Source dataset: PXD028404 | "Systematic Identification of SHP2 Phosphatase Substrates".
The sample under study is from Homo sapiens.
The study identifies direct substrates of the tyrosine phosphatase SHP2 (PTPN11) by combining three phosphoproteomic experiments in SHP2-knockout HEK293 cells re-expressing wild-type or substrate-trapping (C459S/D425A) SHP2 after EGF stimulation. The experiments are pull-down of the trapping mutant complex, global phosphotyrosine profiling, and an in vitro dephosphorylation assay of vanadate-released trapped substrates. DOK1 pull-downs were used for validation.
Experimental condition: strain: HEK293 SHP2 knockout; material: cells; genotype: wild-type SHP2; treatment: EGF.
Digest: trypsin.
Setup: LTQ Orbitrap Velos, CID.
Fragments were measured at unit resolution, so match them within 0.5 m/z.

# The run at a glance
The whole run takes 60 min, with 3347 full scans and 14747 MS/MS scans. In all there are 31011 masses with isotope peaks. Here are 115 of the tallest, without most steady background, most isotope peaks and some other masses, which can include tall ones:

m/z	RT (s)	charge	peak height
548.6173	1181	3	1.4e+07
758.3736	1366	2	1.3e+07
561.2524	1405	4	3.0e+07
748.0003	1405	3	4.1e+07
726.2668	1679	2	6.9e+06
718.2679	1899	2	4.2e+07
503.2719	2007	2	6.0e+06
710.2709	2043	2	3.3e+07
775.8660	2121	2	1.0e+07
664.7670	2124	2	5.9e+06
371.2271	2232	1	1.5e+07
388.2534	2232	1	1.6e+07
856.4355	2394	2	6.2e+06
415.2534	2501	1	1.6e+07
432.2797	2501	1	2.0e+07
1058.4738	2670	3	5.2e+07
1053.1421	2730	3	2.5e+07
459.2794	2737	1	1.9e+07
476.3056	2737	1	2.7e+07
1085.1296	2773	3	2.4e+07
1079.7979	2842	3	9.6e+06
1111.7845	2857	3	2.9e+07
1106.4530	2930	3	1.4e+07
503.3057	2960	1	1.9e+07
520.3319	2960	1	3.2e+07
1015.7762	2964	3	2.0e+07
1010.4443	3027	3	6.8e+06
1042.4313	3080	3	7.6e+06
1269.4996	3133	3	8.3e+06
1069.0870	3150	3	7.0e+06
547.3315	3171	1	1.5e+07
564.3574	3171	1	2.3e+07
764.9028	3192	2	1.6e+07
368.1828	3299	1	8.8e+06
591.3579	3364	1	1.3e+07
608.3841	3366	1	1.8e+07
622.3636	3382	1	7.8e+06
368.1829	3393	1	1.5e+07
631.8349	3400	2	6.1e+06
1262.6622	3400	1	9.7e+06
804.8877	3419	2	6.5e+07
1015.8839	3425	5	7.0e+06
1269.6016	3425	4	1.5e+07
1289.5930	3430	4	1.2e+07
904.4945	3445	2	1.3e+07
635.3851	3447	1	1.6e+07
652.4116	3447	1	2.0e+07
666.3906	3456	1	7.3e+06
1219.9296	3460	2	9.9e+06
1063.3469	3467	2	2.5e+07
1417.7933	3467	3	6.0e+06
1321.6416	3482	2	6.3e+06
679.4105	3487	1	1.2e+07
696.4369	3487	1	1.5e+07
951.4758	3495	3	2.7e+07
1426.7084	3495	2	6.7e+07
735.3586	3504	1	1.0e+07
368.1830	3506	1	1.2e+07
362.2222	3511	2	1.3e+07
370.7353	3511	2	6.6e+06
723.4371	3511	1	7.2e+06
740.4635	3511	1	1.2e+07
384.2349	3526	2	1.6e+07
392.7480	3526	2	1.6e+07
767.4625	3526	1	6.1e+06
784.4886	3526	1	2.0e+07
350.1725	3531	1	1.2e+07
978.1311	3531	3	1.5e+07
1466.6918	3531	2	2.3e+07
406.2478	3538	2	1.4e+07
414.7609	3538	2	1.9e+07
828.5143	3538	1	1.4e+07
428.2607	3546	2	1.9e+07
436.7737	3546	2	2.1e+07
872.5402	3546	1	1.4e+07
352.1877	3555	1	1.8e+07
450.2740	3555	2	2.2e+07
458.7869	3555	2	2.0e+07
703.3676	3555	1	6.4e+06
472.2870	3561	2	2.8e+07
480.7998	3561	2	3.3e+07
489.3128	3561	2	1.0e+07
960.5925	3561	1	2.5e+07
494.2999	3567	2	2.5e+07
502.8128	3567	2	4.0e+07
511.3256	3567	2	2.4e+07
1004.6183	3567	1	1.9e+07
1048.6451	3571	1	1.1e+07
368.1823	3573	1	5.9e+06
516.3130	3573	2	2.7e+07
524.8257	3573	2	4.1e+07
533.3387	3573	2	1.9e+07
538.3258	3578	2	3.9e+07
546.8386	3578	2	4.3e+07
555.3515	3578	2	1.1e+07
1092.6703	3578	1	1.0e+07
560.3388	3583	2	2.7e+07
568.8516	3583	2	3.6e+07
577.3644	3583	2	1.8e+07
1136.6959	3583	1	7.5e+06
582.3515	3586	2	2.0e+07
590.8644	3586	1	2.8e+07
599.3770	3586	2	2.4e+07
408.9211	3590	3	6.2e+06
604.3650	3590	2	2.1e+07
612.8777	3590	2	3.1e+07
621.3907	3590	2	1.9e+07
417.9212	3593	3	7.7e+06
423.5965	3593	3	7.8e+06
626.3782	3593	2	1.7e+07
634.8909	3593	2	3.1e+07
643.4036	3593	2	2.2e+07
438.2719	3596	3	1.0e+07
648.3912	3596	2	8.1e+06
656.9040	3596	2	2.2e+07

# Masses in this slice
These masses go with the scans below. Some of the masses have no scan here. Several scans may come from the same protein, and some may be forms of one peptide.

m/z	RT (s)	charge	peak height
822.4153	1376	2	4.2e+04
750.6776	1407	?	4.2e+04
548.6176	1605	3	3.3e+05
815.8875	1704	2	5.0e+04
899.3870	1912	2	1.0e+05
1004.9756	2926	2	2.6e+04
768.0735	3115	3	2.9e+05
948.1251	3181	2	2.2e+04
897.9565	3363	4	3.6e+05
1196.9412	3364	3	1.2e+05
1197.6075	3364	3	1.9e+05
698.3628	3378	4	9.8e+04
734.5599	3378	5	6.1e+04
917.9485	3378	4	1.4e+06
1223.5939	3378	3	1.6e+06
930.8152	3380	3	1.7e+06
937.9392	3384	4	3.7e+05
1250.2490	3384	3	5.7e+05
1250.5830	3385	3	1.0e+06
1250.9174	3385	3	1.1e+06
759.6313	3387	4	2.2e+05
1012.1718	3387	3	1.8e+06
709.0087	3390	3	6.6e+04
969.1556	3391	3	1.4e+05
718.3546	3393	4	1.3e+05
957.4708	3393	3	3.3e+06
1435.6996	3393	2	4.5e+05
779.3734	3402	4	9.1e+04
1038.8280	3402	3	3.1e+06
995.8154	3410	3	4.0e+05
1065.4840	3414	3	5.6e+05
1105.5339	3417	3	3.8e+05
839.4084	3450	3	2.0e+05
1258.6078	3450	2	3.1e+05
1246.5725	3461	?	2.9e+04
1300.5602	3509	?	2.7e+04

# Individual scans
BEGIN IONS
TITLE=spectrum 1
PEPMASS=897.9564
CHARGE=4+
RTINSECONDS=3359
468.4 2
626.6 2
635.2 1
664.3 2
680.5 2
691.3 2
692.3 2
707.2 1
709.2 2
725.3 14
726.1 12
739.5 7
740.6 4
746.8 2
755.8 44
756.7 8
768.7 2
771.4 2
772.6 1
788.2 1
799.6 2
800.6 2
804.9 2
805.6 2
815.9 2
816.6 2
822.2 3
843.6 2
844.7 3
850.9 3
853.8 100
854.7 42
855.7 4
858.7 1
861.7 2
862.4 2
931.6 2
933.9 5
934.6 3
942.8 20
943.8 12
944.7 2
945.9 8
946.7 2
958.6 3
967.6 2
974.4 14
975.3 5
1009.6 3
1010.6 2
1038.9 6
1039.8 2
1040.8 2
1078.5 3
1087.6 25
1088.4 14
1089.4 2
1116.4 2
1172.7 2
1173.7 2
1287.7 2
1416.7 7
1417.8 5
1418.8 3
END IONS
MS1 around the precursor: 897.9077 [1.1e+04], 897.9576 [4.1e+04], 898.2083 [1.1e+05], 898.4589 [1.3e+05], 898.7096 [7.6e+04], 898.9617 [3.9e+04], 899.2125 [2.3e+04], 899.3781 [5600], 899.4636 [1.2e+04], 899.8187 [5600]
Likeliest peptide: LTDPKEDPIYDEPEGLAPVPPQGLYDLPREPK - 90%
Ions assigned: 853.8 (y(15)++), 755.8 (y(13)++), 1087.6 (y(29)+++ or y(20)++), 942.8 (b(17)++), 974.4 (y(18)++), 725.3 (y(20)+++), 945.9 (y(17)++), 739.5 (y(6)), 1416.7 (b(12)), 1038.9 (y(19)++), 1417.8 (b(12) isotope), 740.6 (y(6) isotope), 1009.6 (b(9)), 822.2 (b(14)++), 1172.7 (b(10)), 1010.6 (b(9) isotope), 709.2 (b(12)++), 771.4 (a(7)), 626.6 (y(5)), 1173.7 (b(10) isotope)

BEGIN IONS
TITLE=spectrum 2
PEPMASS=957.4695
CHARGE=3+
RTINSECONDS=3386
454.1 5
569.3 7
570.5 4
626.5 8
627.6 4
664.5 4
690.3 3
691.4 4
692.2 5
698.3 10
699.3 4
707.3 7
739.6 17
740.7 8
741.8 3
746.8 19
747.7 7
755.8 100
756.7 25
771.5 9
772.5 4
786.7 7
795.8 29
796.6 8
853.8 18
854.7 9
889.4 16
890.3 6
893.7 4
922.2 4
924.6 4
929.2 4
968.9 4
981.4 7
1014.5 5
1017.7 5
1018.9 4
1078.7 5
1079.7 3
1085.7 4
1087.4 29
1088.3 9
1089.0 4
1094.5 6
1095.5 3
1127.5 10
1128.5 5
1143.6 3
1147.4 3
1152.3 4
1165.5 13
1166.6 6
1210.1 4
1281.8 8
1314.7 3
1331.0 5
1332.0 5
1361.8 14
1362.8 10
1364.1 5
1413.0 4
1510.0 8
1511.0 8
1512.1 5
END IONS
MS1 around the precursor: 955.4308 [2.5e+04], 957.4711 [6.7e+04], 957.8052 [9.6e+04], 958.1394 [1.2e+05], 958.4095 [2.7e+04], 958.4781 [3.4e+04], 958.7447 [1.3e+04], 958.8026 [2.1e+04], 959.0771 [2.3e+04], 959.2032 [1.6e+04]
Against scan 1, this peptide measures about 718.41 Da lighter. Shared peaks include that scan's y(5), y(6), y(13)++ and y(15)++.
Likeliest peptide: PIY(ph)DEPEGLAPVPPQGLYDLPREPK - 99%
Ions assigned: 755.8 (y(13)++), 1087.4 (y(20)++), 746.8 (y(13)-H2O++), 853.8 (y(15)++), 739.6 (y(6)), 889.4 (y(16)++), 1361.8 (b(12)), 1165.5 (b(10)), 698.3 (b(5) or y(12)-H2O++), 854.7 (y(7)), 626.5 (y(5)), 1510.0 (y(13)), 1511.0 (y(13) isotope), 740.7 (y(6) isotope), 569.3 (b(4)), 981.4 (b(8)), 1094.5 (b(9)), 1166.6 (b(10) isotope), 1331.0 (y(23)++), 1017.7 (y(8)), 924.6 (b(7)), 627.6 (y(5) isotope), 1413.0 (y(12)), 1095.5 (b(9) isotope)

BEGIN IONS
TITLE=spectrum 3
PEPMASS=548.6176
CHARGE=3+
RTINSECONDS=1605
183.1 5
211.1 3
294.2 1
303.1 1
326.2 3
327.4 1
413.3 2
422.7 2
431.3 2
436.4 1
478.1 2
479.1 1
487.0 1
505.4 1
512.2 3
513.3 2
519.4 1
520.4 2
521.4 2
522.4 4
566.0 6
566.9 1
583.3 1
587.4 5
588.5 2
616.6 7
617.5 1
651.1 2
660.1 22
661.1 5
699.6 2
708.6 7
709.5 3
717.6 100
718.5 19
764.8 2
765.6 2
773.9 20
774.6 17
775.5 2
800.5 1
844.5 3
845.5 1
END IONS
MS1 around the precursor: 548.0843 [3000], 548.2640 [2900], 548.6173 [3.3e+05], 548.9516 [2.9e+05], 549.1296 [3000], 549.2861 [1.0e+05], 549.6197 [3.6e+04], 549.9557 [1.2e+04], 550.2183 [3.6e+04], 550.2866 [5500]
Likeliest peptide: PLDSTSAQAGEGVQRK - 99%
Ions assigned: 717.6 (y(14)++), 660.1 (y(13)++), 773.9 (y(15)++), 616.6 (y(12)++), 566.0 (y(11)++), 587.4 (y(5)), 522.4 (y(10)++), 326.2 (b(3)), 844.5 (y(8)), 211.1 (b(2)), 431.3 (y(3)), 588.5 (y(5) isotope), 845.5 (y(8) isotope)

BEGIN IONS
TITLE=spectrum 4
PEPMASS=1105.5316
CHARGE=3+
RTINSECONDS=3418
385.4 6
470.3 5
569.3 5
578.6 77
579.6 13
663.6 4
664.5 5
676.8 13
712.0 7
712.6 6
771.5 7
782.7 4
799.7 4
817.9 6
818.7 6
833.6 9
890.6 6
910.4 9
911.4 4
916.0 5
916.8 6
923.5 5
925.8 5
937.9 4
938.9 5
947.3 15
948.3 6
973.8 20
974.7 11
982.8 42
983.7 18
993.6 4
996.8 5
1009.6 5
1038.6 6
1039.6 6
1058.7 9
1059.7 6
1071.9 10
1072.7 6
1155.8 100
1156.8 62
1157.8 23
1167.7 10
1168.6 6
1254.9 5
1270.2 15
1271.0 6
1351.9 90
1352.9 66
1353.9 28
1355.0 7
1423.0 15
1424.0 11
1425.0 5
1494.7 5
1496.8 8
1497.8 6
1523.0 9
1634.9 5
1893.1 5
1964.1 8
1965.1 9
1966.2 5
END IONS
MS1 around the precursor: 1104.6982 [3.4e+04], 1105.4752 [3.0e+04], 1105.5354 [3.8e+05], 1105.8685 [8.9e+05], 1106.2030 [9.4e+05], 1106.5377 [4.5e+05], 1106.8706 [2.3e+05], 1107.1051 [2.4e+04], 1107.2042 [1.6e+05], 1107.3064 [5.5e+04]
Likeliest peptide: LTDPKEDPIY(ph)DEPEGLAPVPPQGLYDLPR - 98%
Ions assigned: 1155.8 (y(10)), 1351.9 (y(12)), 578.6 (y(10)++), 1352.9 (y(12) isotope), 1156.8 (y(10) isotope), 982.8 (b(17)++), 973.8 (b(17)-H2O++), 1423.0 (y(13)), 947.3 (b(16)++), 1270.2 (b(23)++), 676.8 (y(12)++), 1424.0 (y(13) isotope), 1071.9 (b(19)-H2O++), 833.6 (y(7)), 910.4 (y(17)++), 1058.7 (y(9)), 1965.1 (b(17) isotope), 1964.1 (b(17)), 1496.8 (b(12)), 712.0 (y(13)++), 1497.8 (b(12) isotope), 1059.7 (y(9) isotope), 385.4 (y(3)), 890.6 (b(15)++), 1009.6 (b(9)), 1893.1 (b(16)), 1254.9 (y(11)), 663.6 (y(5)), 782.7 (b(7)-NH3), 799.7 (b(7))

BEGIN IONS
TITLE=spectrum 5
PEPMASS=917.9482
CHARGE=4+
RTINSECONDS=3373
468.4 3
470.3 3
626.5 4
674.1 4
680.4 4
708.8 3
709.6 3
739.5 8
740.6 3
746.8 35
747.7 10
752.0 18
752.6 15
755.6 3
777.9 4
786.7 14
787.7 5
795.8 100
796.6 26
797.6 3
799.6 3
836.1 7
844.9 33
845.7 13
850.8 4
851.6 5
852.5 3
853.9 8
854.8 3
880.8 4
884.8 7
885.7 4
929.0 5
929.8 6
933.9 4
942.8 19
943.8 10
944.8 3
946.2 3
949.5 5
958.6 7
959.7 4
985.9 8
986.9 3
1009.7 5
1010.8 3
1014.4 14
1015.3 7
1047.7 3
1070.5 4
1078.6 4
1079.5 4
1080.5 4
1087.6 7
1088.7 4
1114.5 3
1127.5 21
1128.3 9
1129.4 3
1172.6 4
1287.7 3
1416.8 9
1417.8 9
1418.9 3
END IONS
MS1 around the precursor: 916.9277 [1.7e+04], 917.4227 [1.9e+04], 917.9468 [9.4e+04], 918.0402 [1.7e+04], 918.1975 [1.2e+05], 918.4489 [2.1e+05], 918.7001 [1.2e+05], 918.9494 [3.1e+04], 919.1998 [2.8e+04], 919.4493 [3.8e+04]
Against scan 1, this peptide measures about 79.97 Da heavier. The peaks in common include that scan's b(9), b(10), b(12), b(17)++, y(5) and y(6). Moved by the same mass, divided by the ion's charge: that scan's y(13)++ to 795.8, y(18)++ to 1014.4, y(19)++ to 1078.6, y(20)+++ to 752.0.
Likeliest peptide: LTDPKEDPIYDEPEGLAPVPPQGLY(ph)DLPREPK - 99%
Ions assigned: 795.8 (y(13)++), 746.8 (y(12)++), 844.9 (y(14)++), 1127.5 (y(20)++), 942.8 (b(17)++), 752.0 (y(20)+++), 1014.4 (y(18)++), 1416.8 (b(12)), 1417.8 (b(12) isotope), 739.5 (y(6)), 929.0 (y(16)++), 1009.7 (b(9)), 1078.6 (y(19)++), 626.5 (y(5)), 1172.6 (b(10)), 740.6 (y(6) isotope), 799.6 (b(7)), 1010.8 (b(9) isotope), 1287.7 (b(11))

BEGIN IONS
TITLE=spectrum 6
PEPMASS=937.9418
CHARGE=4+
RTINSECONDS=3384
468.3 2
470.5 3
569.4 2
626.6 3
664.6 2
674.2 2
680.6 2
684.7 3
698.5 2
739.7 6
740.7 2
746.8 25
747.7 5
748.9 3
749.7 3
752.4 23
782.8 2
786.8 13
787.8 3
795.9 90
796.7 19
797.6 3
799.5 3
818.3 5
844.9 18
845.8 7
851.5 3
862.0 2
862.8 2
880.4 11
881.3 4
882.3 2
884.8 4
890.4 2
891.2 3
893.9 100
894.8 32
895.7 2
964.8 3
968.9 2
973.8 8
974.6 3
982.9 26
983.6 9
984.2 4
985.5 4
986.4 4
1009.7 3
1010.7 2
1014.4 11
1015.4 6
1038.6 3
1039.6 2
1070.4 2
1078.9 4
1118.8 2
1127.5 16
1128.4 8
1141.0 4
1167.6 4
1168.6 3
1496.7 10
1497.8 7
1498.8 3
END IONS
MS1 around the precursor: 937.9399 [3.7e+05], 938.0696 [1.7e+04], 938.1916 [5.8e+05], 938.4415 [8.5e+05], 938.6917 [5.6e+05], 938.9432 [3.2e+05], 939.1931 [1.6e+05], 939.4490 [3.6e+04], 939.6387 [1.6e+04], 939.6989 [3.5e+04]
Compared with scan 5, the neutral mass is about 79.97 Da heavier. Recurring here: that scan's b(7), y(12)++, y(13)++, y(14)++, y(18)++ and y(20)++. Moved by the same mass, divided by the ion's charge: scan 5's b(12) to 1496.7, b(17)++ to 982.9.
Likeliest peptide: LTDPKEDPIY(ph)DEPEGLAPVPPQGLY(ph)DLPREPK - 90%
Ions assigned: 893.9 (y(15)++), 795.9 (y(13)++), 982.9 (b(17)++), 746.8 (y(12)++), 844.9 (y(14)++), 1127.5 (y(20)++), 1014.4 (y(18)++), 1496.7 (b(12)), 1497.8 (b(12) isotope), 985.5 (y(17)++), 799.5 (b(7)), 862.0 (b(14)++), 890.4 (b(15)++)

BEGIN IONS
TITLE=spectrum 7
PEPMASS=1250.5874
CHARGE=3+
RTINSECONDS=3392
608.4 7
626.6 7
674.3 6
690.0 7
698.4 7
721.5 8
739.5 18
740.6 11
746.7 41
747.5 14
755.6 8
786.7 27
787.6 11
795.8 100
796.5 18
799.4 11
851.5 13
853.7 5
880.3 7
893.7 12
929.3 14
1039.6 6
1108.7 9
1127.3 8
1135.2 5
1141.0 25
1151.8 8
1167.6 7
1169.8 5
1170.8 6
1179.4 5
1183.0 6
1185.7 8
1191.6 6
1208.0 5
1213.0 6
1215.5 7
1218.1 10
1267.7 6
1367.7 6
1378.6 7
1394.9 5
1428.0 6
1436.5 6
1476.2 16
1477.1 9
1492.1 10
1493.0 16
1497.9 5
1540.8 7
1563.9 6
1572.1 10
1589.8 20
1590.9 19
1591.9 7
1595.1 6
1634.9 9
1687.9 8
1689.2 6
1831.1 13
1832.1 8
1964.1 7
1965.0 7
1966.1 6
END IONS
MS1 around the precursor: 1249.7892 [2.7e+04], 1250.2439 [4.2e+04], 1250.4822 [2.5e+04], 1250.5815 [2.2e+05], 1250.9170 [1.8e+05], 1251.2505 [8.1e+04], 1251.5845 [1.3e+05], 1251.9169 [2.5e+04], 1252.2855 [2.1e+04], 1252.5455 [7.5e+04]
Likeliest peptide: LTDPKEDPIY(ph)DEPEGLAPVPPQGLY(ph)DLPREPK with an M+1 precursor - 80%; or LT(ph)DPKEDPIYDEPEGLAPVPPQGLY(ph)DLPREPK with an M+1 precursor - 5%; or something else - 15%
Ions assigned, assuming the first: 795.8 (y(13)++), 746.7 (y(12)++), 1141.0 (y(29)+++), 1589.8 (y(13)), 1590.9 (y(13) isotope), 739.5 (y(6)), 1476.2 (y(25)++), 1493.0 (y(12)), 929.3 (y(16)++), 893.7 (y(15)++), 740.6 (y(6) isotope), 799.4 (b(7)), 1127.3 (y(20)++), 721.5 (y(6)-H2O), 1378.6 (y(11)-NH3), 698.4 (y(11)++), 608.4 (y(5)-H2O), 1191.6 (y(21)++), 1267.7 (y(10)), 1367.7 (b(11))

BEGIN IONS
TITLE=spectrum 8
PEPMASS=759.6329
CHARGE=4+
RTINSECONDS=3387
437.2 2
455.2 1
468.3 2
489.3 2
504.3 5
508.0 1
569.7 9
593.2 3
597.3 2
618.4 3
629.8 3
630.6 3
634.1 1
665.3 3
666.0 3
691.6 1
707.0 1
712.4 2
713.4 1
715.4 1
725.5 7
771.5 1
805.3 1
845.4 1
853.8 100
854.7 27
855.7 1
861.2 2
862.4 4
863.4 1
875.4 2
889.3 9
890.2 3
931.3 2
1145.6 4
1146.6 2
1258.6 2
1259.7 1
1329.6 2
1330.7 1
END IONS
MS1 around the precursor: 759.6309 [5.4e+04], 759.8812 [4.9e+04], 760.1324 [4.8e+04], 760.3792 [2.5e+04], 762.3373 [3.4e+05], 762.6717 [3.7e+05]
Likeliest peptide: EDPIYDEPEGLAPVPPQGLYDLPREPK with an M+1 precursor - 90%
Ions assigned: 853.8 (y(15)++), 889.3 (y(16)++), 569.7 (y(15)+++), 504.3 (y(13)+++), 862.4 (b(7)), 1145.6 (b(10)), 593.2 (y(16)+++), 629.8 (b(11)++), 618.4 (b(5)), 1329.6 (b(12)), 1146.6 (b(10) isotope), 863.4 (b(7) isotope), 1330.7 (b(12) isotope)

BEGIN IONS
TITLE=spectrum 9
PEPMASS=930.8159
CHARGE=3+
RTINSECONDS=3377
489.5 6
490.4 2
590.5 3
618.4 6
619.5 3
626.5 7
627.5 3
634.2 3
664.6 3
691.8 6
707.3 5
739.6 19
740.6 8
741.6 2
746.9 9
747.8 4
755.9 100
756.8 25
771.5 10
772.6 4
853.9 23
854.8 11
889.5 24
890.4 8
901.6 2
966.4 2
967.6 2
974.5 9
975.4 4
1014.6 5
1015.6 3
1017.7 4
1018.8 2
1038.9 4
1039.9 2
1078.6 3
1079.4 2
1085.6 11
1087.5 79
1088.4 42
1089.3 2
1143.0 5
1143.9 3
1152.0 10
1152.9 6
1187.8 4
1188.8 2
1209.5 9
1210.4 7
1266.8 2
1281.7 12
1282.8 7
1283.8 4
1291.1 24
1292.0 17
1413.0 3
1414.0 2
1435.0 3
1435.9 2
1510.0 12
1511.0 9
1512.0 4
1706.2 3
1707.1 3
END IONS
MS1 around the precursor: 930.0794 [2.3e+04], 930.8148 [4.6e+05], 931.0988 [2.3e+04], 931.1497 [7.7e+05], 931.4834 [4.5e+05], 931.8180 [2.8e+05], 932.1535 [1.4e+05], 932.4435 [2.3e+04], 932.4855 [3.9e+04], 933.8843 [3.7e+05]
Against scan 2, the neutral mass is about 79.96 Da lighter. Shared peaks include that scan's y(6), y(8), y(12), y(13), y(13)++, y(15)++, y(16)++ and y(20)++. Moved by the same mass: that scan's b(4) to 489.5, b(8) to 901.6, b(9) to 1014.6, b(10) to 1085.6, b(12) to 1281.7.
Likeliest peptide: PIYDEPEGLAPVPPQGLYDLPREPK - 99%
Ions assigned: 755.9 (y(13)++), 1087.5 (y(20)++), 889.5 (y(16)++), 1291.1 (y(23)++), 853.9 (y(15)++), 739.6 (y(6)), 1510.0 (y(13)), 1281.7 (b(12)), 1085.6 (b(10)), 1152.0 (y(21)++), 1209.5 (y(22)++), 1511.0 (y(13) isotope), 974.5 (y(18)++), 740.6 (y(6) isotope), 1282.8 (b(12) isotope), 626.5 (y(5)), 618.4 (b(5)), 489.5 (b(4)), 1014.6 (b(9)), 707.3 (y(12)++), 1017.7 (y(8)), 1038.9 (y(19)++), 1187.8 (y(10)), 1413.0 (y(12)), 1015.6 (b(9) isotope), 627.5 (y(5) isotope), 1706.2 (y(15)), 619.5 (b(5) isotope), 1707.1 (y(15) isotope), 1414.0 (y(12) isotope), 1188.8 (y(10) isotope), 1018.8 (y(8) isotope), 490.4 (b(4) isotope), 901.6 (b(8))

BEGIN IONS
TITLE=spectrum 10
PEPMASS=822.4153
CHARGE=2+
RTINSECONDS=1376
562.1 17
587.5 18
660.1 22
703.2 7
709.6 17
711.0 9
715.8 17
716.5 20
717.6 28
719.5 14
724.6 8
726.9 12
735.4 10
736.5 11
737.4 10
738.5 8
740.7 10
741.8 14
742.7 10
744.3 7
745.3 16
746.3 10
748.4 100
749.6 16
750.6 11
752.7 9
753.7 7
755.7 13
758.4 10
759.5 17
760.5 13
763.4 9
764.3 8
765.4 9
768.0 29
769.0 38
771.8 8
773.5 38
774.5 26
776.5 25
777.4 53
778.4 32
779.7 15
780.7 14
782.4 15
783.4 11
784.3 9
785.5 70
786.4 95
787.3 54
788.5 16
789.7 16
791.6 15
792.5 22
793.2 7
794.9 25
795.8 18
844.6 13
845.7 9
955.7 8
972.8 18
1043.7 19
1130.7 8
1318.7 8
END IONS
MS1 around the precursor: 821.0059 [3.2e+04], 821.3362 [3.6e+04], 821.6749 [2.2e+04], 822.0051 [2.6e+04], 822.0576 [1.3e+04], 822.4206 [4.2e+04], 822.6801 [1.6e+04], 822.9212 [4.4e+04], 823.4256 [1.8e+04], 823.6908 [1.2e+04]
Same neutral mass as scan 3, in a different charge state, but 4 min earlier. Shared peaks include scan 3's y(5), y(8), y(13)++ and y(14)++.
Likeliest peptide: PLDSTSAQAGEGVQRK - 90%
Ions assigned: 773.5 (y(7)), 717.6 (y(14)++), 660.1 (y(13)++), 716.5 (y(6)), 1043.7 (y(10)), 587.5 (y(5)), 844.6 (y(8)), 1130.7 (y(11)), 1318.7 (y(13))

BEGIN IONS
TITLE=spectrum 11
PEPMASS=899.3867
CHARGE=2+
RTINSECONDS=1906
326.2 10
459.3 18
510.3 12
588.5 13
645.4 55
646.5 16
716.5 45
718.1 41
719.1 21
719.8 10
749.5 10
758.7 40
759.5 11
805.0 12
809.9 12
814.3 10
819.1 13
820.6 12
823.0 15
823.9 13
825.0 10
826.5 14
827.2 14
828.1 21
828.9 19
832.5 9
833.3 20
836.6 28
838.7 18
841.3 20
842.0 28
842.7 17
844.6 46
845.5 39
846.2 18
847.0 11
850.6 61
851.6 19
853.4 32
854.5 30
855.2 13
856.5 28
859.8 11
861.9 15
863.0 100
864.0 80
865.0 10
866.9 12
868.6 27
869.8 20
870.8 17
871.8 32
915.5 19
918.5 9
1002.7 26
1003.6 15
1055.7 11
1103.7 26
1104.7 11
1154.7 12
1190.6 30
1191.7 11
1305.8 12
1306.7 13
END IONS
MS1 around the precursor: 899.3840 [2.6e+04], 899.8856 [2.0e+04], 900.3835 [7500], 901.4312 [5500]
Likeliest peptide: S(ph)DPLDSTSAQAGEGVQR - 98%
Ions assigned: 850.6 (precursor-H3PO4++), 645.4 (y(6)), 844.6 (y(8)), 716.5 (y(7)), 758.7 (y(15)++), 1190.6 (y(12)), 856.5 (b(9)-H3PO4), 1103.7 (y(11)), 1002.7 (y(10)), 915.5 (y(9)), 459.3 (y(4)), 646.5 (y(6) isotope), 1003.6 (y(10) isotope), 588.5 (y(5)), 510.3 (b(5)-H3PO4), 1305.8 (y(13)), 1055.7 (b(11)-H3PO4), 1104.7 (y(11) isotope), 1191.7 (y(12) isotope)

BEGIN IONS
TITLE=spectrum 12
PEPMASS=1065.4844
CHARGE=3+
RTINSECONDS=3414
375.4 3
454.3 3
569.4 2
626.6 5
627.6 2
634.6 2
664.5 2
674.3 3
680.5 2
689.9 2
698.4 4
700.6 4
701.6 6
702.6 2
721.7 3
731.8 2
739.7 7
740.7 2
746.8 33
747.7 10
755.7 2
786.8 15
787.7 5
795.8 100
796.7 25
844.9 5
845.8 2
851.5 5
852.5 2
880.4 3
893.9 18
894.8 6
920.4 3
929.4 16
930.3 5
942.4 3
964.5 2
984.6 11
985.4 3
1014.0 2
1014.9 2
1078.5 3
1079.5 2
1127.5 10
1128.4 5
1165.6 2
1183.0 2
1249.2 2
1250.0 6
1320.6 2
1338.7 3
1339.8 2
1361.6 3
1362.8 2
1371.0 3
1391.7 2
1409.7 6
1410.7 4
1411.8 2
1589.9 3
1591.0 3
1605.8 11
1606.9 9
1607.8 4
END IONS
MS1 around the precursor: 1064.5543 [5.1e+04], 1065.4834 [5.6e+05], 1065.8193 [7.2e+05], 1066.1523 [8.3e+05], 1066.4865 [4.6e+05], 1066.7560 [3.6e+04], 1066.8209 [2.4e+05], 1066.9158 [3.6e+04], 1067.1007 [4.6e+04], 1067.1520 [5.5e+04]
Compared with scan 5, this peptide measures about 474.33 Da lighter. Shared peaks include scan 5's y(5), y(6), y(12)++, y(13)++, y(16)++ and y(20)++. Moved by the same mass: scan 5's b(10) to 698.4 (b(5) here), b(12) to 942.4 (b(7) here).
Likeliest peptide: EDPIY(ph)DEPEGLAPVPPQGLY(ph)DLPREPK - 99%
Ions assigned: 795.8 (y(13)++), 746.8 (y(12)++), 893.9 (y(15)++), 929.4 (y(16)++), 786.8 (y(13)-H2O++), 1605.8 (b(14)), 1127.5 (y(20)++), 1606.9 (b(14) isotope), 739.7 (y(6)), 1409.7 (b(12)), 626.6 (y(5)), 1410.7 (b(12) isotope), 698.4 (b(5)), 942.4 (b(7)), 1589.9 (y(13)), 1338.7 (b(11)), 1371.0 (y(23)++), 1591.0 (y(13) isotope), 1320.6 (b(11)-H2O), 1339.8 (b(11) isotope), 740.7 (y(6) isotope), 627.6 (y(5) isotope)

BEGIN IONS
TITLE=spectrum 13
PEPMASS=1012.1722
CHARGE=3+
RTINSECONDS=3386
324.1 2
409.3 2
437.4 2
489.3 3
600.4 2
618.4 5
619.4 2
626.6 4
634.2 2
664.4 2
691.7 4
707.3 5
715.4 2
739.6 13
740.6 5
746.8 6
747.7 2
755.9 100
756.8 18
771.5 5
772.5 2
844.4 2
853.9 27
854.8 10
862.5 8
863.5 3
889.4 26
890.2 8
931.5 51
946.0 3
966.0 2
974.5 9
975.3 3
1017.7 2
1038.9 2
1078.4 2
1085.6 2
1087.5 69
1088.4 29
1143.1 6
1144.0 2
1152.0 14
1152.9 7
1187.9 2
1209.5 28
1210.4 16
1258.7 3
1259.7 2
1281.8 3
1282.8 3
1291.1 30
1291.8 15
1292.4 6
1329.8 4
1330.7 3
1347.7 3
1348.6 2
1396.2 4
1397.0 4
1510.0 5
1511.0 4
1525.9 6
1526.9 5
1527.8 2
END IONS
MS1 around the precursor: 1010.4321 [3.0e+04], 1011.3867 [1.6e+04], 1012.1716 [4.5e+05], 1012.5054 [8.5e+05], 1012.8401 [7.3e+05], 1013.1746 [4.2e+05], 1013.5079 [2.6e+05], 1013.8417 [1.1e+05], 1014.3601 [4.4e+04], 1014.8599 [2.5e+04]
Against scan 12, this peptide measures about 159.94 Da lighter. The peaks in common include that scan's y(5) and y(6). Moved by the same mass, divided by the ion's charge: that scan's y(23)++ to 1291.1.
Likeliest peptide: EDPIYDEPEGLAPVPPQGLYDLPREPK - 99%
Ions assigned: 755.9 (y(13)++), 1087.5 (y(20)++), 1291.1 (y(23)++), 1209.5 (y(22)++), 853.9 (y(15)++), 889.4 (y(16)++), 1152.0 (y(21)++), 739.6 (y(6)), 974.5 (y(18)++), 862.5 (b(7)), 1525.9 (b(14)), 1510.0 (y(13)), 1526.9 (b(14) isotope), 740.6 (y(6) isotope), 618.4 (b(5)), 707.3 (y(12)++), 626.6 (y(5)), 1329.8 (b(12)), 1511.0 (y(13) isotope), 1258.7 (b(11)), 1347.7 (y(24)++), 1281.8 (y(23)-H2O++), 946.0 (y(17)++), 863.5 (b(7) isotope), 1330.7 (b(12) isotope), 437.4 (b(4)-H2O), 1038.9 (y(19)++), 600.4 (b(5)-H2O), 1187.9 (y(10)), 1259.7 (b(11) isotope), 619.4 (b(5) isotope), 1017.7 (y(8))

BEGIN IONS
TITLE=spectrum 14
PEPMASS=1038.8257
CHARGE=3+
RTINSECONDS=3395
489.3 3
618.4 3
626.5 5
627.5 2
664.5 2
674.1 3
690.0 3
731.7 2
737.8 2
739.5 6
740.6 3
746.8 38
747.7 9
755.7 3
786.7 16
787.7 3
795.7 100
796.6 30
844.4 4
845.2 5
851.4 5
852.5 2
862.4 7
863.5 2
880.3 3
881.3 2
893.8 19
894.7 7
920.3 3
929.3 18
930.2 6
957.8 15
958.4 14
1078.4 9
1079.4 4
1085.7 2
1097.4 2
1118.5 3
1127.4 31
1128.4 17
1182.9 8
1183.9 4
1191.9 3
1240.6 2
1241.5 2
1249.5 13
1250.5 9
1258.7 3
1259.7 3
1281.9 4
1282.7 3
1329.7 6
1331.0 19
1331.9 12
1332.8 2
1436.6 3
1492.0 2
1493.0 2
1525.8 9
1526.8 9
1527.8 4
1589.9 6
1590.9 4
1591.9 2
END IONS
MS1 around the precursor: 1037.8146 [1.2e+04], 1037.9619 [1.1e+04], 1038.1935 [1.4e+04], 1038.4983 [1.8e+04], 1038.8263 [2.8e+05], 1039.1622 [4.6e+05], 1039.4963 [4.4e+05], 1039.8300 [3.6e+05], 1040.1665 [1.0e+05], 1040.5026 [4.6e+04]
Compared with scan 12, the neutral mass is about 79.98 Da lighter. The peaks in common include that scan's y(5), y(6), y(12)++, y(13), y(13)++, y(15)++, y(16)++ and y(20)++. Moved by the same mass: scan 12's b(5) to 618.4, b(7) to 862.4, b(11) to 1258.7, b(12) to 1329.7, b(14) to 1525.8.
Likeliest peptide: EDPIYDEPEGLAPVPPQGLY(ph)DLPREPK - 99%
Ions assigned: 795.7 (y(13)++), 746.8 (y(12)++), 1127.4 (y(20)++), 1331.0 (y(23)++), 893.8 (y(15)++), 929.3 (y(16)++), 957.8 (y(25)+++), 1249.5 (y(22)++), 1525.8 (b(14)), 1078.4 (y(19)++), 1526.8 (b(14) isotope), 1182.9 (y(21)-H2O++), 862.4 (b(7)), 1329.7 (b(12)), 739.5 (y(6)), 1589.9 (y(13)), 626.5 (y(5)), 845.2 (y(14)++), 844.4 (b(7)-H2O), 1590.9 (y(13) isotope), 1258.7 (b(11)), 618.4 (b(5)), 1191.9 (y(21)++), 740.6 (y(6) isotope), 1259.7 (b(11) isotope), 863.5 (b(7) isotope), 627.5 (y(5) isotope)

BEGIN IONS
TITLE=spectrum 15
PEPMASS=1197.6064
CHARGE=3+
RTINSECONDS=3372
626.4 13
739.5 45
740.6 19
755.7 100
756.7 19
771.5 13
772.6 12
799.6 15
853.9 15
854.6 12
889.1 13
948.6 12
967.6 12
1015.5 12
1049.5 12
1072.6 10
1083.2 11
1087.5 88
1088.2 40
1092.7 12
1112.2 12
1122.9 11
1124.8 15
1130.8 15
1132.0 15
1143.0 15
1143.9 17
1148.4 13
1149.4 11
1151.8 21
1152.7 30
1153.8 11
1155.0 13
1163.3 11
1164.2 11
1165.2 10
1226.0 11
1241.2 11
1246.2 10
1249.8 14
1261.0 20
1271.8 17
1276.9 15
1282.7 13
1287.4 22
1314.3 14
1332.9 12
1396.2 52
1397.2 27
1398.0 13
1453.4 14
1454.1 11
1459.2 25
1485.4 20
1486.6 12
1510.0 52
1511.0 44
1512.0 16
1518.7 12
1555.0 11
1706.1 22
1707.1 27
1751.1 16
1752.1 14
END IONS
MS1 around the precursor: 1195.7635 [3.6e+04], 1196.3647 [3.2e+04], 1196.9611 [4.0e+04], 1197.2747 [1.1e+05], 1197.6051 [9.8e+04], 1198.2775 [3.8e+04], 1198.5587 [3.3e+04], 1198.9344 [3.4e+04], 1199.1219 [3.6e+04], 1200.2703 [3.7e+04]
Likeliest peptide: LTDPKEDPIYDEPEGLAPVPPQ(deam)GLYDLPREPK with an M+1 precursor - 80%; or LTDPKEDPIYDEPEGLAPVPPQGLYDLPREPK with an M+2 precursor - 5%
Ions assigned, assuming the first: 1087.5 (y(20)++), 1396.2 (y(25)++), 739.5 (y(6)), 1707.1 (y(15)), 1287.4 (b(24)++), 740.6 (y(6) isotope), 1130.8 (y(9)), 799.6 (b(7)), 626.4 (y(5)), 771.5 (a(7)), 854.6 (y(7)), 1518.7 (y(27)++)

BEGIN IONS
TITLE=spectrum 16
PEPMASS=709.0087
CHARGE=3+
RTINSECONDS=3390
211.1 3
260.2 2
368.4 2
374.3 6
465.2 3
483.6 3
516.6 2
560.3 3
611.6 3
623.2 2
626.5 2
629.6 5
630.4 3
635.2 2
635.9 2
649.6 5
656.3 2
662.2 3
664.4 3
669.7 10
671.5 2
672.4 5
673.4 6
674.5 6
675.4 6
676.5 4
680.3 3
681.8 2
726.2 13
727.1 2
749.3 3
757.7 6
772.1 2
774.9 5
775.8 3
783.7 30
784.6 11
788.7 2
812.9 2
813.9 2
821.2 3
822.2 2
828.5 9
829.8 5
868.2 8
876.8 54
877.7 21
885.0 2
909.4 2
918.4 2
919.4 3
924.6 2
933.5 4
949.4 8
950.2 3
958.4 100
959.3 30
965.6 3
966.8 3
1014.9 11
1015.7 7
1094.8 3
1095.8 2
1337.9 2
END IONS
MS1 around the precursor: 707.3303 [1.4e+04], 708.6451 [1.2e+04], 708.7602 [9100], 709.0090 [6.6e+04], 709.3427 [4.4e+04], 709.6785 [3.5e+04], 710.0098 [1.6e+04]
Likeliest peptide: PLYWDLY(ph)EHAQQQLLK - 99%
Ions assigned: 958.4 (y(14)++), 876.8 (y(13)++), 783.7 (y(12)++), 726.2 (y(11)++), 1014.9 (y(15)++), 669.7 (y(10)++), 828.5 (y(7)), 868.2 (b(13)-H2O++ or y(13)-NH3++), 374.3 (b(3)), 675.4 (b(5)), 757.7 (y(6)), 649.6 (b(9)++), 629.6 (y(5)), 933.5 (b(14)++), 676.5 (b(5) isotope), 965.6 (y(8)), 211.1 (b(2)), 1094.8 (y(9)), 560.3 (b(4)), 788.7 (b(6)), 812.9 (b(12)++), 260.2 (y(2)), 1095.8 (y(9) isotope)

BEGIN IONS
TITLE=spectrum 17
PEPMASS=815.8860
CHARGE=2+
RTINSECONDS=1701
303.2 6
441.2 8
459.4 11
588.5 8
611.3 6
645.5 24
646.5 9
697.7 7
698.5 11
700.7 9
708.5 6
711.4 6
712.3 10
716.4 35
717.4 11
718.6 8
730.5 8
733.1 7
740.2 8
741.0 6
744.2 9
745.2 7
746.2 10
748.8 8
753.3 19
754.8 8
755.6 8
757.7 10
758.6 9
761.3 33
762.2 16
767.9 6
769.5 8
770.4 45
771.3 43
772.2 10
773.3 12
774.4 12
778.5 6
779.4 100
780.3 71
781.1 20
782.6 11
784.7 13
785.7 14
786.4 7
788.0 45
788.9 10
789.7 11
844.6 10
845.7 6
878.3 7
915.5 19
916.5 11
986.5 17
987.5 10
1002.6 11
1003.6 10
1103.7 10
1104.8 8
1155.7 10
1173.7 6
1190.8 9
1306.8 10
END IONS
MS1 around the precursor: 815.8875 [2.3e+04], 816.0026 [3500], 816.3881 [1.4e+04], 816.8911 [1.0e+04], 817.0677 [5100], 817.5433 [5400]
Compared with scan 11, the neutral mass is about 167.00 Da lighter. Recurring here: that scan's y(4), y(5), y(6), y(8), y(10), y(11) and y(12).
Likeliest peptide: DPLDSTSAQAGEGVQR - 99%
Ions assigned: 716.4 (y(7) or b(7)), 645.5 (y(6)), 915.5 (y(9) or b(9)), 986.5 (b(10)), 698.5 (y(7)-H2O or b(7)-H2O), 1002.6 (y(10)), 459.4 (y(4)), 1103.7 (y(11)), 987.5 (b(10) isotope), 844.6 (y(8)), 646.5 (y(6) isotope), 1190.8 (y(12)), 769.5 (b(8)-H2O), 441.2 (b(4)), 1104.8 (y(11) isotope), 588.5 (y(5)), 845.7 (y(8) isotope), 611.3 (b(6)-H2O), 303.2 (y(2)), 1173.7 (y(12)-NH3)

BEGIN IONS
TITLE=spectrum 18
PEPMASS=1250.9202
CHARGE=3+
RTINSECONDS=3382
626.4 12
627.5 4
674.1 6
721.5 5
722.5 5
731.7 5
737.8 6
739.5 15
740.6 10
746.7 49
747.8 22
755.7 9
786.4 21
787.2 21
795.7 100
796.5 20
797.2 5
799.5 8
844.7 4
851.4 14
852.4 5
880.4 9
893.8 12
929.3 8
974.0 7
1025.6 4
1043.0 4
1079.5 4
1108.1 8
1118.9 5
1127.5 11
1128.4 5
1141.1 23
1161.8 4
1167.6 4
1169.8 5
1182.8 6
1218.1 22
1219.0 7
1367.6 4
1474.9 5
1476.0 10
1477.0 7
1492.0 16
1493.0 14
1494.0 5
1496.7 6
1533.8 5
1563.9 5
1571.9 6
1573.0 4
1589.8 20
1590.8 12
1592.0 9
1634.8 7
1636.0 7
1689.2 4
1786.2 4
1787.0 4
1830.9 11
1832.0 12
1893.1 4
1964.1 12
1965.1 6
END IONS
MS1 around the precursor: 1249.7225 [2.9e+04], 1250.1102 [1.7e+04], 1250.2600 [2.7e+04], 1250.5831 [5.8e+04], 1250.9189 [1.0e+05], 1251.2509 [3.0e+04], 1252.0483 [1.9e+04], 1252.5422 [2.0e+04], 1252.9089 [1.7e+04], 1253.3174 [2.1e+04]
Likeliest peptide: LTDPKEDPIY(ph)DEPEGLAPVPPQGLY(ph)DLPREPK with an M+2 precursor - 85%; or something else - 15%
Ions assigned: 795.7 (y(13)++), 746.7 (y(12)++), 1589.8 (y(13)), 739.5 (y(6)), 893.8 (y(15)++), 1590.8 (y(13) isotope), 626.4 (y(5)), 1127.5 (y(20)++), 1476.0 (y(25)++), 929.3 (y(16)++), 799.5 (b(7)), 1182.8 (y(21)-H2O++), 1571.9 (y(13)-H2O), 721.5 (y(6)-H2O), 1079.5 (y(8)-H2O), 627.5 (y(5) isotope), 1367.6 (b(11)), 1573.0 (y(13)-H2O isotope)

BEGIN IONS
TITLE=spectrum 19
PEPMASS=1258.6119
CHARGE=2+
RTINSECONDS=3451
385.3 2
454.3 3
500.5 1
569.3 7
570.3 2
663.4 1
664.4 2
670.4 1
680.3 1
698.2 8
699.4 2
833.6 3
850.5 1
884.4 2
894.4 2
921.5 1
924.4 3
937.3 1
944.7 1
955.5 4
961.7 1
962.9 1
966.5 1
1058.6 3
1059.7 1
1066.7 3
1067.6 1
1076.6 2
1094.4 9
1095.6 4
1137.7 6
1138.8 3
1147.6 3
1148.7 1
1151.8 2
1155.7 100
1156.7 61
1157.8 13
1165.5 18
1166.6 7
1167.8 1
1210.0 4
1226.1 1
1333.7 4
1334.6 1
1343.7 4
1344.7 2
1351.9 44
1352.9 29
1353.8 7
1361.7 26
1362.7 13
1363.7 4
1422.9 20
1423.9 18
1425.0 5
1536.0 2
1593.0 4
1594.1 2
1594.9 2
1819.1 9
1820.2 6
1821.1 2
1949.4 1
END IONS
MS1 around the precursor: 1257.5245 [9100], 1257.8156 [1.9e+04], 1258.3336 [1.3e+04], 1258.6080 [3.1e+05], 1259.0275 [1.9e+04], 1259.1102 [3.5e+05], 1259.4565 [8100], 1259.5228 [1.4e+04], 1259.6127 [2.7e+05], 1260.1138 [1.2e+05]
Against scan 2, the neutral mass is about 354.18 Da lighter. The peaks in common include that scan's b(4), b(7), b(9), b(10) and b(12). Shifted by that mass: scan 2's y(8) to 663.4 (y(5) here), y(12) to 1058.6 (y(9) here), y(13) to 1155.7 (y(10) here).
Likeliest peptide: PIY(ph)DEPEGLAPVPPQGLYDLPR - 99%
Ions assigned: 1155.7 (y(10)), 1156.7 (y(10) isotope), 1351.9 (y(12)), 1352.9 (y(12) isotope), 1361.7 (b(12)), 1422.9 (y(13)), 1165.5 (b(10)), 1423.9 (y(13) isotope), 1362.7 (b(12) isotope), 1094.4 (b(9)), 1819.1 (y(17)), 698.2 (b(5)), 1166.6 (b(10) isotope), 569.3 (b(4)), 1820.2 (y(17) isotope), 1593.0 (y(15)), 1095.6 (b(9) isotope), 1343.7 (b(12)-H2O), 1058.6 (y(9)), 1147.6 (b(10)-H2O), 454.3 (b(3)), 924.4 (b(7)), 1066.7 (a(9)), 833.6 (y(7)), 699.4 (b(5) isotope), 1594.1 (y(15) isotope), 1536.0 (y(14)), 570.3 (b(4) isotope), 1148.7 (b(10)-H2O isotope), 680.3 (b(5)-H2O), 1059.7 (y(9) isotope), 663.4 (y(5))

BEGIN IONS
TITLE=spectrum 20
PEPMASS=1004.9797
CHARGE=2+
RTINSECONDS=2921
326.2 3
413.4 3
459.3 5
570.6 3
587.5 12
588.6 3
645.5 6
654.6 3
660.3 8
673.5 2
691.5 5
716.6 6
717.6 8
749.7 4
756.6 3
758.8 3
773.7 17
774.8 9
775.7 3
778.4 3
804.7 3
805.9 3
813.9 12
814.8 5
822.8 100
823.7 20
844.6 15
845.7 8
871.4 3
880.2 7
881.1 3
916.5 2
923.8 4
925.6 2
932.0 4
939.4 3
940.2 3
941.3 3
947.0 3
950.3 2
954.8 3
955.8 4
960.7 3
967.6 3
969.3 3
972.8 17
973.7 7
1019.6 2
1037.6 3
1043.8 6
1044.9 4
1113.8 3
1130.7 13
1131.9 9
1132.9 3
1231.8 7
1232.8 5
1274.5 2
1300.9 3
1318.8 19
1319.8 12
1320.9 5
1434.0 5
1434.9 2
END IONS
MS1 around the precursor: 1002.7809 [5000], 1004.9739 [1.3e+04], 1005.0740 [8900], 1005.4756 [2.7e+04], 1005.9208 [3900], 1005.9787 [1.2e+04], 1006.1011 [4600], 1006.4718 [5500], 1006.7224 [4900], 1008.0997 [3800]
Relative to scan 3, this peptide measures about 365.11 Da heavier. The peaks in common include that scan's y(5), y(8), y(13)++ and y(14)++. Moved by the same mass: that scan's b(3) to 691.5 (b(6) here).
Likeliest peptide: YSDPLDSTSAQAGEGVQRK - 99%
Ions assigned: 822.8 (y(16)++), 1318.8 (y(13)), 972.8 (y(9)), 773.7 (y(7)), 844.6 (y(8)), 1130.7 (y(11)), 813.9 (y(16)-H2O++), 1319.8 (y(13) isotope), 587.5 (y(5)), 1131.9 (y(11) isotope), 774.8 (y(7) isotope), 660.3 (y(13)++), 845.7 (y(8) isotope), 717.6 (y(14)++), 880.2 (y(17)++), 1231.8 (y(12)), 973.7 (y(9) isotope), 716.6 (y(6)), 1043.8 (y(10)), 1232.8 (y(12) isotope), 691.5 (b(6)), 1044.9 (y(10) isotope), 1300.9 (y(13)-H2O), 588.6 (y(5) isotope), 413.4 (y(3)-H2O), 756.6 (y(7)-NH3), 1037.6 (b(10)), 778.4 (b(7)), 1019.6 (b(10)-H2O), 673.5 (b(6)-H2O)

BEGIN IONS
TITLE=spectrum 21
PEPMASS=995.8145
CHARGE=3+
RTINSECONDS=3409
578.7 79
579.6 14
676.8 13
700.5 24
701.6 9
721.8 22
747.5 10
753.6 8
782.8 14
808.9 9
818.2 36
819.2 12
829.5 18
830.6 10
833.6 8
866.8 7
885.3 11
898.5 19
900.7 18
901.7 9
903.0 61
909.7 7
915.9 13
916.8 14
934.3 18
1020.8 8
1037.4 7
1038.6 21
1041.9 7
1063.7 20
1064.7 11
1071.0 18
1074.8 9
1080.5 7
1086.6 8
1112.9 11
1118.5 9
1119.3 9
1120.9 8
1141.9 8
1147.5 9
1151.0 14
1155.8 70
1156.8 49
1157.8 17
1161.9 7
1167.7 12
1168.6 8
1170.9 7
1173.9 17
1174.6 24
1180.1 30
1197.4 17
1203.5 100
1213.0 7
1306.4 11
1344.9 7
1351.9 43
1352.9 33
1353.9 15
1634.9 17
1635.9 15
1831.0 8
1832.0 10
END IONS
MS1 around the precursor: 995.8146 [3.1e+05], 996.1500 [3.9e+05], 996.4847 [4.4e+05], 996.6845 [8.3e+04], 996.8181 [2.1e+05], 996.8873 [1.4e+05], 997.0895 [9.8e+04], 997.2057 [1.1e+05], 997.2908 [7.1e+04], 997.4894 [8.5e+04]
Against scan 4, the neutral mass is about 329.15 Da lighter. Shared peaks include that scan's y(7), y(10), y(10)++, y(12) and y(12)++. Shifted by that mass, divided by the ion's charge: that scan's b(12) to 1167.7 (b(9) here), b(16)++ to 782.8 (b(13)++ here), b(17) to 1634.9 (b(14) here), b(17)++ to 818.2 (b(14)++ here).
Likeliest peptide: PKEDPIY(ph)DEPEGLAPVPPQGLYDLPR - 90%
Ions assigned: 578.7 (y(10)++), 1155.8 (y(10)), 1156.8 (y(10) isotope), 1351.9 (y(12)), 818.2 (b(14)++), 1352.9 (y(12) isotope), 1038.6 (b(8)), 1634.9 (b(14)), 1635.9 (b(14) isotope), 782.8 (b(13)++), 915.9 (b(16)++), 676.8 (y(12)++), 1167.7 (b(9)), 1832.0 (b(16) isotope), 808.9 (b(14)-H2O++), 833.6 (y(7)), 1831.0 (b(16)), 1168.6 (b(9) isotope), 866.8 (b(15)++)

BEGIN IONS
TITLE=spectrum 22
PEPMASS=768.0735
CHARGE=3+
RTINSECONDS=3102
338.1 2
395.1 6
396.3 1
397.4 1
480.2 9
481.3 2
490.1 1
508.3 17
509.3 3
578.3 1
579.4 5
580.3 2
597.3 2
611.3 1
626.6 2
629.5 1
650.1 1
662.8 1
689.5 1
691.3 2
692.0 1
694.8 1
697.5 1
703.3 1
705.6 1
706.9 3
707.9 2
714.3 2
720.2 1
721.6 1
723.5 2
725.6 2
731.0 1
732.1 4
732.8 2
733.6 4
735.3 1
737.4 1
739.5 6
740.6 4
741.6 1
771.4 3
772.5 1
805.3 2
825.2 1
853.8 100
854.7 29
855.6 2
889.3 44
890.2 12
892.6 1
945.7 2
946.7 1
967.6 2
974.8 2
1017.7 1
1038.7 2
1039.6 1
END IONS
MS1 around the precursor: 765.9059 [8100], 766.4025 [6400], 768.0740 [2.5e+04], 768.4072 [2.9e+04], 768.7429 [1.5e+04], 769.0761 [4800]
Against scan 9, the neutral mass is about 488.23 Da lighter. Shared peaks include scan 9's y(5), y(6), y(12)++, y(15)++, y(16)++ and y(19)++. Moved by the same mass: that scan's b(10) to 597.3 (b(6) here).
Likeliest peptide: EPEGLAPVPPQGLYDLPREPK - 99%
Ions assigned: 853.8 (y(15)++), 889.3 (y(16)++), 508.3 (b(5)-H2O), 739.5 (y(6)), 579.4 (b(6)-H2O), 509.3 (b(5)-H2O isotope), 706.9 (y(12)++), 1038.7 (y(19)++), 597.3 (b(6)), 945.7 (y(17)++), 626.6 (y(5)), 580.3 (b(6)-H2O isotope)

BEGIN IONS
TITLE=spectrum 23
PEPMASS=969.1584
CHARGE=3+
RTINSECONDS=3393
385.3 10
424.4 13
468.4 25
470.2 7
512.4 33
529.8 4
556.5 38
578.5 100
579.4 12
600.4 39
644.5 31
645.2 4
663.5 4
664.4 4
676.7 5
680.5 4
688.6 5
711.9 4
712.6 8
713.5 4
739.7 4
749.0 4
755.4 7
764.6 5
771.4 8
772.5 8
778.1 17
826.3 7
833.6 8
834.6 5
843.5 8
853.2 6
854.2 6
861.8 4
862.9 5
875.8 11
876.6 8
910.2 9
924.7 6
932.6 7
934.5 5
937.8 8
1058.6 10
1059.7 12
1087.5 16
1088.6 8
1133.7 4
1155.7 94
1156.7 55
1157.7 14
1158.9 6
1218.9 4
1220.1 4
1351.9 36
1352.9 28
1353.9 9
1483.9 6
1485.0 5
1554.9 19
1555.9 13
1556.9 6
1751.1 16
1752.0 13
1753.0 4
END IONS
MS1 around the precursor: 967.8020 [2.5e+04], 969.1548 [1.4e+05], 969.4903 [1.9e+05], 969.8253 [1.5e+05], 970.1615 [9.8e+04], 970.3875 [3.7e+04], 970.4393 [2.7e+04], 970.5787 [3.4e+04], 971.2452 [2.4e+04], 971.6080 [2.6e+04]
Against scan 21, the neutral mass is about 79.97 Da lighter. Shared peaks include that scan's y(7), y(10), y(10)++, y(12) and y(12)++. Shifted by that mass, divided by the ion's charge: scan 21's b(9) to 1087.5, b(14) to 1554.9, b(14)++ to 778.1, b(16) to 1751.1, b(16)++ to 875.8.
Likeliest peptide: PKEDPIYDEPEGLAPVPPQGLYDLPR - 99%
Ions assigned: 578.5 (y(10)++), 1155.7 (y(10)), 1156.7 (y(10) isotope), 1351.9 (y(12)), 1352.9 (y(12) isotope), 1554.9 (b(14)), 778.1 (b(14)++), 1751.1 (b(16)), 1087.5 (b(9)), 1555.9 (b(14) isotope), 1752.0 (b(16) isotope), 1059.7 (a(9)), 875.8 (b(16)++), 1058.6 (y(9)), 385.3 (y(3)), 910.2 (y(17)++), 1088.6 (b(9) isotope), 843.5 (b(7)), 833.6 (y(7)), 470.2 (b(4)), 1483.9 (b(13)), 924.7 (b(17)++), 1485.0 (b(13) isotope), 676.7 (y(12)++), 834.6 (y(7) isotope), 1218.9 (y(22)++), 711.9 (y(13)++), 680.5 (b(6)), 529.8 (y(9)++), 861.8 (y(16)++)

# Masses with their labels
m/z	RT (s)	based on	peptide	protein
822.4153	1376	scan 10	PLDSTSAQAGEGVQRK	DOK1
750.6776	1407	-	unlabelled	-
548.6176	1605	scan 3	PLDSTSAQAGEGVQRK	DOK1
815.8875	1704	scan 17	DPLDSTSAQAGEGVQR	DOK1
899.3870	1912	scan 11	S(ph)DPLDSTSAQAGEGVQR	DOK1
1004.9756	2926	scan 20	YSDPLDSTSAQAGEGVQRK	DOK1
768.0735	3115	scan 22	EPEGLAPVPPQGLYDLPREPK	DOK1
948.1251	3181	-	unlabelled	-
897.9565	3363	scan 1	LTDPKEDPIYDEPEGLAPVPPQGLYDLPREPK	DOK1
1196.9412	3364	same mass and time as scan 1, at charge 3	LTDPKEDPIYDEPEGLAPVPPQGLYDLPREPK	DOK1
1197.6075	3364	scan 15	LTDPKEDPIYDEPEGLAPVPPQ(deam)GLYDLPREPK with an M+1 precursor (uncertain)	DOK1
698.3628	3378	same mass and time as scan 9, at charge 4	PIYDEPEGLAPVPPQGLYDLPREPK	DOK1
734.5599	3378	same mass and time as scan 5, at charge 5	LTDPKEDPIYDEPEGLAPVPPQGLY(ph)DLPREPK	DOK1
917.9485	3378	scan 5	LTDPKEDPIYDEPEGLAPVPPQGLY(ph)DLPREPK	DOK1
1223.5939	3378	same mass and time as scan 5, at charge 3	LTDPKEDPIYDEPEGLAPVPPQGLY(ph)DLPREPK	DOK1
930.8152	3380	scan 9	PIYDEPEGLAPVPPQGLYDLPREPK	DOK1
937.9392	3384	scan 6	LTDPKEDPIY(ph)DEPEGLAPVPPQGLY(ph)DLPREPK	DOK1
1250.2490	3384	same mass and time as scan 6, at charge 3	LTDPKEDPIY(ph)DEPEGLAPVPPQGLY(ph)DLPREPK	DOK1
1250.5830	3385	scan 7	LTDPKEDPIY(ph)DEPEGLAPVPPQGLY(ph)DLPREPK with an M+1 precursor (site uncertain)	DOK1
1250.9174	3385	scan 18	LTDPKEDPIY(ph)DEPEGLAPVPPQGLY(ph)DLPREPK with an M+2 precursor	DOK1
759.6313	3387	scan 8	EDPIYDEPEGLAPVPPQGLYDLPREPK with an M+1 precursor	DOK1
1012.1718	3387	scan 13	EDPIYDEPEGLAPVPPQGLYDLPREPK	DOK1
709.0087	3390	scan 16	PLYWDLY(ph)EHAQQQLLK	DOK1
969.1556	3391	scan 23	PKEDPIYDEPEGLAPVPPQGLYDLPR	DOK1
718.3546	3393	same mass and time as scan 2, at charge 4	PIY(ph)DEPEGLAPVPPQGLYDLPREPK	DOK1
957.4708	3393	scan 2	PIY(ph)DEPEGLAPVPPQGLYDLPREPK	DOK1
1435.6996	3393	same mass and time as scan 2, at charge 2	PIY(ph)DEPEGLAPVPPQGLYDLPREPK	DOK1
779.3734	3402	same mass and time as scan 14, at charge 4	EDPIYDEPEGLAPVPPQGLY(ph)DLPREPK	DOK1
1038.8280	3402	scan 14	EDPIYDEPEGLAPVPPQGLY(ph)DLPREPK	DOK1
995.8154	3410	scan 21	PKEDPIY(ph)DEPEGLAPVPPQGLYDLPR	DOK1
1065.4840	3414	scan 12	EDPIY(ph)DEPEGLAPVPPQGLY(ph)DLPREPK	DOK1
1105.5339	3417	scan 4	LTDPKEDPIY(ph)DEPEGLAPVPPQGLYDLPR	DOK1
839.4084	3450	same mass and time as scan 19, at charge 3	PIY(ph)DEPEGLAPVPPQGLYDLPR	DOK1
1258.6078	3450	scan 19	PIY(ph)DEPEGLAPVPPQGLYDLPR	DOK1
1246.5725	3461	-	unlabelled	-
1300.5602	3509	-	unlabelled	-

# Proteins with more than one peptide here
- Scans 1, 2, 3, 4, 5, 6, 7, 8, 9, 10, 11, 12, 13, 14, 15, 16, 17, 18, 19, 20, 21, 22 and 23: 12 peptides of Docking protein 1 (DOK1, Q99704). These scans cover residues 315-333, 335-350 and 353-384 of its 481 residues.